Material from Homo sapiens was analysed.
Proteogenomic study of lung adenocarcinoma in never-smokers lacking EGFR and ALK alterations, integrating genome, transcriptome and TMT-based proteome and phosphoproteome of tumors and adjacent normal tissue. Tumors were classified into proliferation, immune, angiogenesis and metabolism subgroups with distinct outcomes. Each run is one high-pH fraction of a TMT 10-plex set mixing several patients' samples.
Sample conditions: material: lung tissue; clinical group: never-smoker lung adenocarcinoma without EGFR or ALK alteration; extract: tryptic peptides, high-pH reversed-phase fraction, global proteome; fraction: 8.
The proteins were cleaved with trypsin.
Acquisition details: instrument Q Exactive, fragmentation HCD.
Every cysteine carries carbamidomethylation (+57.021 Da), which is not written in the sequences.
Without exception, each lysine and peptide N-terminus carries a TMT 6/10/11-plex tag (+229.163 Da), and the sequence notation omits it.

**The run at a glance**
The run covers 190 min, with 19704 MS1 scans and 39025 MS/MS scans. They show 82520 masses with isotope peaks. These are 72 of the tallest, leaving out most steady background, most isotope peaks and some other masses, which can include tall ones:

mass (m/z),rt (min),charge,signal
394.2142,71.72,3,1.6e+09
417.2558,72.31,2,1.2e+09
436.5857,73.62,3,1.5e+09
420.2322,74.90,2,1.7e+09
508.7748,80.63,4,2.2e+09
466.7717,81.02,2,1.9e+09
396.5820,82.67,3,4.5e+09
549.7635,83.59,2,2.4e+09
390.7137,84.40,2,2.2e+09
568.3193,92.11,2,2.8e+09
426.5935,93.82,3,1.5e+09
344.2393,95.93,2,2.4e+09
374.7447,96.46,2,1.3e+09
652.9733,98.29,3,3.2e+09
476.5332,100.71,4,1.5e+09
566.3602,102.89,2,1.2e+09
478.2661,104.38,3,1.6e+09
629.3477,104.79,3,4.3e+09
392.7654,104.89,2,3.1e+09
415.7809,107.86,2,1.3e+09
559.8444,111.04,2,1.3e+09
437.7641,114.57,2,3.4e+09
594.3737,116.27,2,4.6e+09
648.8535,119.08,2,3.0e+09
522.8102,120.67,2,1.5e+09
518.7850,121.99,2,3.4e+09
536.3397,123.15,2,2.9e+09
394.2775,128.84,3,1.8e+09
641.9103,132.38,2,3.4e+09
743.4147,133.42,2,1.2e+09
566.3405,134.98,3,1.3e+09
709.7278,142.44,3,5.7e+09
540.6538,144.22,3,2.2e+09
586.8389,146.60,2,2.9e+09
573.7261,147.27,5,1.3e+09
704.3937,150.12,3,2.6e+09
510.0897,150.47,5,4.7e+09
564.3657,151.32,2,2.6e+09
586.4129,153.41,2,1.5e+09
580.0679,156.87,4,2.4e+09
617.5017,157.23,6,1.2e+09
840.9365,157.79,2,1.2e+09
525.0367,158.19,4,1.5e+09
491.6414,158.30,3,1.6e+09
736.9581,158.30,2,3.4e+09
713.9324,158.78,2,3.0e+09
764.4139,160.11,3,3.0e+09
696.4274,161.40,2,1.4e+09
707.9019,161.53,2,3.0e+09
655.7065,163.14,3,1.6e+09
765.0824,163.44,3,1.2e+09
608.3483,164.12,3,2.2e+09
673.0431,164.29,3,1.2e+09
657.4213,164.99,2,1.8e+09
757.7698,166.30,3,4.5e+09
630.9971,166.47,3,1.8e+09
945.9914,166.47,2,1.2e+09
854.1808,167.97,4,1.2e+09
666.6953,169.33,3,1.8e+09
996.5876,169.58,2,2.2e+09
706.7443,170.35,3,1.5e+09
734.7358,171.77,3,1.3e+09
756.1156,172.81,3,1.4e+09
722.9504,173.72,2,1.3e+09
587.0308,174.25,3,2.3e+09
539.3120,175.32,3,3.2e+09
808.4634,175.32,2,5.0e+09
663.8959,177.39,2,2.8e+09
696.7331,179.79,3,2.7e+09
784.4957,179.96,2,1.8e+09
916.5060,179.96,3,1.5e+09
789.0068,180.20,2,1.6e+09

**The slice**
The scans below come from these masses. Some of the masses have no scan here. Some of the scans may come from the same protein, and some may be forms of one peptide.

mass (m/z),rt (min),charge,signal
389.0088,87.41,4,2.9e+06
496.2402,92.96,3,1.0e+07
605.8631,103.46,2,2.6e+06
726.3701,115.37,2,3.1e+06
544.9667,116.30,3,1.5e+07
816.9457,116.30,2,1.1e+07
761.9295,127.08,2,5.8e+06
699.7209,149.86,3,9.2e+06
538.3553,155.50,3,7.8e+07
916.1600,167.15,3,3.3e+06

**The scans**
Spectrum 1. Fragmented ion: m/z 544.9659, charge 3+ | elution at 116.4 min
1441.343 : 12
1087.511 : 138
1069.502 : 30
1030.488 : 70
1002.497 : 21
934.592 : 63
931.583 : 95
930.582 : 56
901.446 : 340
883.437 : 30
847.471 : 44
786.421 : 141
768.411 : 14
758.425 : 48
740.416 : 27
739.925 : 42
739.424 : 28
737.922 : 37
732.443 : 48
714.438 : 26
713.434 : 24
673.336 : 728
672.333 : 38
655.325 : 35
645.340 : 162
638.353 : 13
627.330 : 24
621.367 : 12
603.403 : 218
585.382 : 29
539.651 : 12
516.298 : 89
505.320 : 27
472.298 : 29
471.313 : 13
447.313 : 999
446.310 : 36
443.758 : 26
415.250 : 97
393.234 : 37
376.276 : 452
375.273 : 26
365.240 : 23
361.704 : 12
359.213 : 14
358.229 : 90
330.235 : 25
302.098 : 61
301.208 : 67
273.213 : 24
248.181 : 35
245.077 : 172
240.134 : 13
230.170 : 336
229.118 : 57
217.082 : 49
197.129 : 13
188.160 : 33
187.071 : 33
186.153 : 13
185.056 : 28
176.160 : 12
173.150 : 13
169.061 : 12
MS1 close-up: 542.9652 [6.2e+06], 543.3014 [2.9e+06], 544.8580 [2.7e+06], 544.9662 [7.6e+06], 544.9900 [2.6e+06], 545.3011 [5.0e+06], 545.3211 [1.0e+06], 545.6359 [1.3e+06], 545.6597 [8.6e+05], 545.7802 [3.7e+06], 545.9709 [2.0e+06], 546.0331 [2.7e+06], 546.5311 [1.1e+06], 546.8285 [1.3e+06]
Best candidate: AGGEELDEGVAK (prob. 0.99)
From: Leucine-rich repeat flightless-interacting protein 1 (LRRFIP1, Q32MZ4)
Annotated peaks: [(169.061, "internal-GE-H2O"), (187.071, "internal-GE"), (217.082, "internal-DE-CO"), (229.118, "internal-LD"), (230.170, "cleaved tag"), (245.077, "internal-DE"), (273.213, "a1"), (301.208, "b1"), (302.098, "internal-DEG"), (330.235, "a2"), (358.229, "b2"), (376.276, "y1"), (415.250, "b3"), (447.313, "y2"), (603.403, "y4"), (645.340, "a5"), (655.325, "b5-H2O"), (673.336, "b5"), (714.438, "y5-H2O"), (732.443, "y5"), (758.425, "a6"), (768.411, "b6-H2O"), (786.421, "b6"), (847.471, "y6"), (883.437, "b7-H2O"), (901.446, "b7"), (1002.497, "a8"), (1030.488, "b8"), (1069.502, "b9-H2O"), (1087.511, "b9")]

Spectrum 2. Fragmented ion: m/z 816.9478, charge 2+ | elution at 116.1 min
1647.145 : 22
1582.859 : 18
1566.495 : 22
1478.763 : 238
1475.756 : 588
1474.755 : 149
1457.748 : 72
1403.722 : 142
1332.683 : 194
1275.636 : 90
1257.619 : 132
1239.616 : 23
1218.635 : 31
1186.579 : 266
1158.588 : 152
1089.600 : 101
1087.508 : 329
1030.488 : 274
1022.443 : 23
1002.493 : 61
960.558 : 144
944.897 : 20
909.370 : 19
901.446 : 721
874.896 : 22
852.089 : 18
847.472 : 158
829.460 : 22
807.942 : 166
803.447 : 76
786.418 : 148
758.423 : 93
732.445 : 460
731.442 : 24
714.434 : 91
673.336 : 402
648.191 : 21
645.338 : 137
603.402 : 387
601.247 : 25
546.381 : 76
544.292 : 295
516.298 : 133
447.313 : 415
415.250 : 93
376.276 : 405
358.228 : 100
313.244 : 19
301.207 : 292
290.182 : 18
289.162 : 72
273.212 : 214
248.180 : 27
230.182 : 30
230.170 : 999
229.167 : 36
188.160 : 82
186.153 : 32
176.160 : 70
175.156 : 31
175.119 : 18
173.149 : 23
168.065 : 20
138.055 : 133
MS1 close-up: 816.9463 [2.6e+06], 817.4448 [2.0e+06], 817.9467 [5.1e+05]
Same neutral mass as scan 1, at another charge and at about the same time. Shared peaks include scan 1's b7, b8, b9, y1, y2, y4, y5 and y6.
Best candidate: AGGEELDEGVAK (prob. 0.99)
From: Leucine-rich repeat flightless-interacting protein 1 (LRRFIP1, Q32MZ4)
Annotated peaks: [(230.170, "cleaved tag"), (273.212, "a1"), (301.207, "b1"), (358.228, "b2"), (376.276, "y1"), (415.250, "b3"), (447.313, "y2"), (516.298, "a4"), (544.292, "b4"), (546.381, "y3"), (603.402, "y4"), (645.338, "a5"), (673.336, "b5"), (714.434, "y5-H2O"), (732.445, "y5"), (758.423, "a6"), (786.418, "b6"), (807.942, "p-H2O++"), (829.460, "y6-H2O"), (847.472, "y6"), (901.446, "b7"), (960.558, "y7"), (1002.493, "a8"), (1030.488, "b8"), (1087.508, "b9"), (1089.600, "y8"), (1158.588, "a10"), (1186.579, "b10"), (1218.635, "y9"), (1257.619, "b11"), (1332.683, "y11")]

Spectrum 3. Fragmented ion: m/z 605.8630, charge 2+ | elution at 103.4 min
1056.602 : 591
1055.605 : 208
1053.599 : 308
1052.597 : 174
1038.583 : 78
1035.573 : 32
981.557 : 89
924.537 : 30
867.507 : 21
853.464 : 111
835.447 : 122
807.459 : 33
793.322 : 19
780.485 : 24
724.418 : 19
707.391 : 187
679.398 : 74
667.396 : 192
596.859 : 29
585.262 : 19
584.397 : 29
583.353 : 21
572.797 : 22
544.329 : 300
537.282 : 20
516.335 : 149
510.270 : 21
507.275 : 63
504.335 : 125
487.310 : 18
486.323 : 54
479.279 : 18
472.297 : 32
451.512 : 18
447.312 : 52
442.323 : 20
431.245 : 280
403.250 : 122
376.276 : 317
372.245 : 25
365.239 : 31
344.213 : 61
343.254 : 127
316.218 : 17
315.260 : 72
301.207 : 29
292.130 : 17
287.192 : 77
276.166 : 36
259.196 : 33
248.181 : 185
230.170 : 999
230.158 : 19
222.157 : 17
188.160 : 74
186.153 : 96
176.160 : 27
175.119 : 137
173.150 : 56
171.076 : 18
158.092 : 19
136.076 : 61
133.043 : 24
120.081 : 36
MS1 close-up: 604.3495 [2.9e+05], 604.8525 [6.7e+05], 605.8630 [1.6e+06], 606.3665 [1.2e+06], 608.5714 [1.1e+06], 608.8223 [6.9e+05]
Best candidate: GGSIYQK (prob. 0.99)
From: Non-selective voltage-gated ion channel VDAC1 (VDAC1, P21796) (or a close relative)
Annotated peaks: [(136.076, "Y immonium"), (230.170, "cleaved tag"), (259.196, "a1"), (287.192, "b1"), (316.218, "a2"), (344.213, "b2"), (376.276, "y1"), (403.250, "a3"), (431.245, "b3"), (486.323, "y2-H2O"), (487.310, "y2-NH3"), (504.335, "y2"), (516.335, "a4"), (544.329, "b4"), (596.859, "p-H2O++"), (667.396, "y3"), (679.398, "a5"), (707.391, "b5"), (780.485, "y4"), (807.459, "a6"), (835.447, "b6"), (867.507, "y5"), (924.537, "y6")]

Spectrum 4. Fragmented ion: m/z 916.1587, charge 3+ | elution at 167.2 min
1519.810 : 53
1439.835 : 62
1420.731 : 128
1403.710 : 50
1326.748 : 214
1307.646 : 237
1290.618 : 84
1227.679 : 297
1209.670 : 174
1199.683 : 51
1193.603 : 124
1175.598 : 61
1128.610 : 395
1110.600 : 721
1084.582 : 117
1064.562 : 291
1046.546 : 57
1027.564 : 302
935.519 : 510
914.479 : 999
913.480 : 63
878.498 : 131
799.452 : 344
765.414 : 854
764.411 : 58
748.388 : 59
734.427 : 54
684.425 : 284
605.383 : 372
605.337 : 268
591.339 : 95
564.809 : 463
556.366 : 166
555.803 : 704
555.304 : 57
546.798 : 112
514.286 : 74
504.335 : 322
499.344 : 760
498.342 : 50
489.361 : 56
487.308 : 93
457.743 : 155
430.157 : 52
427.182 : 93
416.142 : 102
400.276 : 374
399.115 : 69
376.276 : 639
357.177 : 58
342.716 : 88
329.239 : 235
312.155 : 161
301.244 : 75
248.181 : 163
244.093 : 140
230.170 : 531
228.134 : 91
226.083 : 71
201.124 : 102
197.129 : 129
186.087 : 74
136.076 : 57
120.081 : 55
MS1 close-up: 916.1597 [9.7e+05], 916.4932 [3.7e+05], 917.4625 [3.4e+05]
Best candidate: VAVGQDDLTVVLNEEGICTQK (prob. 0.99)
From: Vam6/Vps39-like protein (VPS39, Q96JC1)
Annotated peaks: [(186.087, "internal-GQ"), (201.124, "internal-TV"), (228.134, "internal-LN"), (230.170, "cleaved tag"), (244.093, "internal-QD"), (301.244, "a1"), (329.239, "b1"), (357.177, "internal-LNE"), (376.276, "y1"), (400.276, "b2"), (416.142, "internal-GQDD"), (430.157, "internal-NEEG"), (487.308, "y2-NH3"), (499.344, "b3"), (504.335, "y2"), (556.366, "b4"), (605.383, "y3"), (684.425, "b5"), (748.388, "y4-NH3"), (765.414, "y4"), (799.452, "b6"), (878.498, "y5"), (914.479, "b7"), (935.519, "y6"), (1027.564, "b8"), (1046.546, "y7-H2O"), (1064.562, "y7"), (1110.600, "b9-H2O"), (1128.610, "b9"), (1175.598, "y8-H2O"), (1193.603, "y8"), (1199.683, "a10"), (1209.670, "b10-H2O"), (1227.679, "b10"), (1290.618, "y9-NH3"), (1307.646, "y9"), (1326.748, "b11"), (1403.710, "y10-NH3"), (1420.731, "y10"), (1439.835, "b12"), (1519.810, "y11")]

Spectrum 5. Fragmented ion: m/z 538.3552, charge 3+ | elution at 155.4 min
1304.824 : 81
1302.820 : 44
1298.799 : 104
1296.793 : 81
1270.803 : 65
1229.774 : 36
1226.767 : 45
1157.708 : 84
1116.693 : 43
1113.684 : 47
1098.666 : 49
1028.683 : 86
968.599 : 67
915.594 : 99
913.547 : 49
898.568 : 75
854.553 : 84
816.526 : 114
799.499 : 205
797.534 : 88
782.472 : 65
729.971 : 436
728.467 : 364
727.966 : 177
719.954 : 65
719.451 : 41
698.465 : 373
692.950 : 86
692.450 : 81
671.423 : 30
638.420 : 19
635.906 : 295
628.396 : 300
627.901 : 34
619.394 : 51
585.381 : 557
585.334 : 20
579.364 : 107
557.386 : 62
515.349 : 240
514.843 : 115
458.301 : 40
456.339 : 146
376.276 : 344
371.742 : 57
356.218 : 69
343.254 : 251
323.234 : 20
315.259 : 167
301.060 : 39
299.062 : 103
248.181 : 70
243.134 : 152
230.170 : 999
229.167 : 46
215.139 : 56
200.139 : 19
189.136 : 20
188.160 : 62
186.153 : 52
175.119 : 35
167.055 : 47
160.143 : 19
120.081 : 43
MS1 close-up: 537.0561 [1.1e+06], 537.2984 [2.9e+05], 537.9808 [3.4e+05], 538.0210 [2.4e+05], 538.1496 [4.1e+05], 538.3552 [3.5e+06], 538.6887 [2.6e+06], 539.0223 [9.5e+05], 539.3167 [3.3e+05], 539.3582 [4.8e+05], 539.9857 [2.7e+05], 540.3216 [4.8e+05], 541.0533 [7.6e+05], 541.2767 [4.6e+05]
Best candidate: ILEIVGNIRK (prob. 0.99)
From: Coiled-coil domain-containing protein 22 (CCDC22, O60826)
Annotated peaks: [(215.139, "internal-LE-CO"), (230.170, "cleaved tag"), (243.134, "internal-LE"), (315.259, "a1"), (323.234, "y3++"), (343.254, "b1"), (356.218, "internal-LEI"), (371.742, "y4-NH3++"), (376.276, "y1"), (456.339, "b2"), (458.301, "y6++"), (514.843, "y7++"), (515.349, "y2-NH3"), (557.386, "a3"), (579.364, "y8++"), (585.381, "b3"), (619.394, "b9++"), (635.906, "y9++"), (698.465, "b4"), (797.534, "b5"), (799.499, "y5-NH3"), (816.526, "y5"), (854.553, "b6"), (898.568, "y6-NH3"), (915.594, "y6"), (968.599, "b7"), (1028.683, "y7"), (1270.803, "y9")]

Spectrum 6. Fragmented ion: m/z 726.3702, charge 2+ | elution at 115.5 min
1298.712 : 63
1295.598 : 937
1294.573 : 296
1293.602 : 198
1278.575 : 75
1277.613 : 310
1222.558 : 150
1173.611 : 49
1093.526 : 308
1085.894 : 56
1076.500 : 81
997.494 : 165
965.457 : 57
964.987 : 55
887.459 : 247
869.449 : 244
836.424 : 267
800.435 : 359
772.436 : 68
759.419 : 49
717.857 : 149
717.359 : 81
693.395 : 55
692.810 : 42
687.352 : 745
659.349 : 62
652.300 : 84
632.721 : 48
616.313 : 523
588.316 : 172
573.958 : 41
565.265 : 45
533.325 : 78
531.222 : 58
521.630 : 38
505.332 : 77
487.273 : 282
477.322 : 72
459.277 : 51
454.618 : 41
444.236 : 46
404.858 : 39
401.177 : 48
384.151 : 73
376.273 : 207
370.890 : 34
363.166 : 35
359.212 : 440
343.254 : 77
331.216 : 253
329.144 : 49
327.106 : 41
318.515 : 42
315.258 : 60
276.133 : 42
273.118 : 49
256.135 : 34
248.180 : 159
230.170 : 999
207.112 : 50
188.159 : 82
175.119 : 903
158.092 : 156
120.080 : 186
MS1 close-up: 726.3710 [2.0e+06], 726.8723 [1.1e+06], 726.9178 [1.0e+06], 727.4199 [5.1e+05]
Best candidate: EQEAISFQDR (prob. 0.99)
From: Coiled-coil domain-containing protein 91 (CCDC91, Q7Z6B0)
Annotated peaks: [(120.080, "F immonium"), (158.092, "y1-NH3"), (175.119, "y1"), (230.170, "cleaved tag"), (273.118, "y2-NH3"), (276.133, "internal-FQ"), (329.144, "internal-QEA"), (331.216, "a1"), (359.212, "b1"), (363.166, "internal-SFQ"), (401.177, "y3-NH3"), (459.277, "a2"), (487.273, "b2"), (565.265, "y4"), (588.316, "a3"), (616.313, "b3"), (652.300, "y5"), (687.352, "b4"), (717.359, "p-H2O++"), (717.857, "p-NH3++"), (772.436, "a5"), (800.435, "b5"), (836.424, "y7"), (869.449, "b6-H2O"), (887.459, "b6"), (965.457, "y8"), (1076.500, "y9-NH3"), (1093.526, "y9"), (1277.613, "b9")]

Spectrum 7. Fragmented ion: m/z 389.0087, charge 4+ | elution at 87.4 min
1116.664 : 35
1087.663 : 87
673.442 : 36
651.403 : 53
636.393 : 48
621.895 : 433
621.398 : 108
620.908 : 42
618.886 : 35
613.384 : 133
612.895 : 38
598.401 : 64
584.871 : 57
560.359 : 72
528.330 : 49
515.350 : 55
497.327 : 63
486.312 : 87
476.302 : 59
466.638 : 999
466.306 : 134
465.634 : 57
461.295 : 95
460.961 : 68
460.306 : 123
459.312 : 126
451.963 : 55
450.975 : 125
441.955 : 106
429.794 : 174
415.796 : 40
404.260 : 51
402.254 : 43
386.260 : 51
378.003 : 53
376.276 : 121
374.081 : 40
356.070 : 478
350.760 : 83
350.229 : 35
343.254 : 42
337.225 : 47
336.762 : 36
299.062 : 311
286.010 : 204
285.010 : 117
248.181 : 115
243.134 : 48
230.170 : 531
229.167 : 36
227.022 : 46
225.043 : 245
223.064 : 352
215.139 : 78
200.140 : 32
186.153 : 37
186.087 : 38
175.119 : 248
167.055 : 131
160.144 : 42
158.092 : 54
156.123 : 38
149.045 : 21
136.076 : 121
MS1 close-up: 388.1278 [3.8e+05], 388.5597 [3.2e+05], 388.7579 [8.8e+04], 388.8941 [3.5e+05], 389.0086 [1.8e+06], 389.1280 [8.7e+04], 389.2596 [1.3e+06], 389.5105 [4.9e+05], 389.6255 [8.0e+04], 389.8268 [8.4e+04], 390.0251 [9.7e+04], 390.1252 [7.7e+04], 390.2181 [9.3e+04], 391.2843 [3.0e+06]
Best candidate: IKTGYKR (prob. 0.40); or anything else (prob. 0.60)
From: Non-selective voltage-gated ion channel VDAC1 (VDAC1, P21796), if the peptide is right
Annotated peaks: [(136.076, "Y immonium"), (158.092, "y1-NH3"), (175.119, "y1"), (230.170, "cleaved tag"), (343.254, "b1"), (350.760, "b2++"), (404.260, "y6+++"), (429.794, "b4++"), (460.306, "b6+++"), (515.350, "y2-NH3")]

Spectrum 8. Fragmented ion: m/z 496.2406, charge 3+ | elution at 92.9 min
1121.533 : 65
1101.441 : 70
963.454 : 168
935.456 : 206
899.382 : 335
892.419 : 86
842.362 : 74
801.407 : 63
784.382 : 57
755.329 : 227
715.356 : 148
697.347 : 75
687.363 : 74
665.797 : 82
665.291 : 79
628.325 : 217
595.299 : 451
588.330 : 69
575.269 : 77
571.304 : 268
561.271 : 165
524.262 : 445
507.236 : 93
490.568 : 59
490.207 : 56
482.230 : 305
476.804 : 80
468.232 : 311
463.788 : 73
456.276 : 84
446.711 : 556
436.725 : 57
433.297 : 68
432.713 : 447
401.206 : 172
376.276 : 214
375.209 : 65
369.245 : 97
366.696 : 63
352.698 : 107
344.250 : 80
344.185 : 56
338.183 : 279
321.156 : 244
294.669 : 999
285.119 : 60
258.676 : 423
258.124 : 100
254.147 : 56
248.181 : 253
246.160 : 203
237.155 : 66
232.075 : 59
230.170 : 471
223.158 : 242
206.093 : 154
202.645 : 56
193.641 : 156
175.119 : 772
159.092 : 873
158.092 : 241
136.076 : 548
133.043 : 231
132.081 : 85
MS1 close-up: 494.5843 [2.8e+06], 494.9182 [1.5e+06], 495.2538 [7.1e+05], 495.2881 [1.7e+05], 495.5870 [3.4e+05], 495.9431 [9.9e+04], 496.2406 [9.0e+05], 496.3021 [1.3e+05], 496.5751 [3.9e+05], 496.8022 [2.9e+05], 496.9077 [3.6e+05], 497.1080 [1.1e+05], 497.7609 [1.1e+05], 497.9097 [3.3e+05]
Best candidate: RSDGSCAWYR (prob. 0.99)
From: Metalloproteinase inhibitor 2 (TIMP2, P16035)
Annotated peaks: [(133.043, "C(cam) immonium"), (136.076, "Y immonium"), (158.092, "y1-NH3"), (159.092, "W immonium"), (175.119, "y1"), (193.641, "b1++"), (230.170, "cleaved tag"), (232.075, "internal-CA"), (237.155, "b2++"), (258.124, "internal-AW"), (294.669, "b3++"), (321.156, "y2-NH3"), (338.183, "y2"), (366.696, "b5++"), (446.711, "b6++"), (456.276, "b2-NH3"), (482.230, "b7++"), (490.568, "p-NH3+++"), (507.236, "y3-NH3"), (524.262, "y3"), (571.304, "b3-NH3"), (575.269, "b8++"), (588.330, "b3"), (595.299, "y4"), (628.325, "b4-NH3"), (715.356, "b5-NH3"), (755.329, "y5"), (842.362, "y6"), (892.419, "b6"), (899.382, "y7"), (935.456, "a7"), (963.454, "b7"), (1101.441, "y9")]

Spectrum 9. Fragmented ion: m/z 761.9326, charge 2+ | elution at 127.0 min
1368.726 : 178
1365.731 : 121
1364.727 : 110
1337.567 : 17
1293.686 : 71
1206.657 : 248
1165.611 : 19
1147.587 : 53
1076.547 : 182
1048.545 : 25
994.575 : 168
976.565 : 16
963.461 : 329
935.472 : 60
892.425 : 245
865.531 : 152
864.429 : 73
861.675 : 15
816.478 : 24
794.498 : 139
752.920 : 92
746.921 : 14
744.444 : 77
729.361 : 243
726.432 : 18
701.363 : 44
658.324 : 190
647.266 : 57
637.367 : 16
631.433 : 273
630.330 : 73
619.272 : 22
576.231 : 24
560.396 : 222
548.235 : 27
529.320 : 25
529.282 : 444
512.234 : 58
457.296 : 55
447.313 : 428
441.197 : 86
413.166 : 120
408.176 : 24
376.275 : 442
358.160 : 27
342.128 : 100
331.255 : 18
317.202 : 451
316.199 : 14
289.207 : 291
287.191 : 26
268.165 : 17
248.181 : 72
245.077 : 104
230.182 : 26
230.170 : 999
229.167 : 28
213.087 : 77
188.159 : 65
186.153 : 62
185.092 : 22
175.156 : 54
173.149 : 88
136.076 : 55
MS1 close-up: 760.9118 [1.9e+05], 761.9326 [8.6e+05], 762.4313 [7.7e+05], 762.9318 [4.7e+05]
Best candidate: SPDEAYAIAK (prob. 0.99)
From: Succinate--CoA ligase [ADP-forming] subunit beta, mitochondrial (SUCLA2, Q9P2R7)
Annotated peaks: [(136.076, "Y immonium"), (185.092, "internal-PD-CO"), (213.087, "internal-PD"), (230.170, "cleaved tag"), (245.077, "internal-DE"), (289.207, "a1"), (317.202, "b1"), (342.128, "internal-PDE"), (376.275, "y1"), (413.166, "internal-PDEA"), (447.313, "y2"), (529.282, "b3"), (560.396, "y3"), (576.231, "internal-PDEAY"), (630.330, "a4"), (631.433, "y4"), (647.266, "internal-PDEAYA"), (658.324, "b4"), (701.363, "a5"), (729.361, "b5"), (752.920, "p-H2O++"), (794.498, "y5"), (864.429, "a6"), (865.531, "y6"), (892.425, "b6"), (935.472, "a7"), (963.461, "b7"), (976.565, "y7-H2O"), (994.575, "y7"), (1048.545, "a8"), (1076.547, "b8"), (1147.587, "b9"), (1206.657, "y9")]

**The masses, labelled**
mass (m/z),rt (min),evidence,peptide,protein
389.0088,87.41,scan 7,IKTGYKR (only a guess),"VDAC1, if the peptide is right"
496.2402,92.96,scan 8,RSDGSCAWYR,TIMP2
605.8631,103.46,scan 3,GGSIYQK,VDAC1 (or a close relative)
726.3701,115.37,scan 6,EQEAISFQDR,CCDC91
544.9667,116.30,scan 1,AGGEELDEGVAK,LRRFIP1
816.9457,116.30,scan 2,AGGEELDEGVAK,LRRFIP1
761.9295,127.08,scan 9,SPDEAYAIAK,SUCLA2
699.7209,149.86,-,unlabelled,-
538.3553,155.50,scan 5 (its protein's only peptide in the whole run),ILEIVGNIRK,CCDC22 (rests on one peptide)
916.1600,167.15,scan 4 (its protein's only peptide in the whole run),VAVGQDDLTVVLNEEGICTQK,VPS39 (rests on one peptide)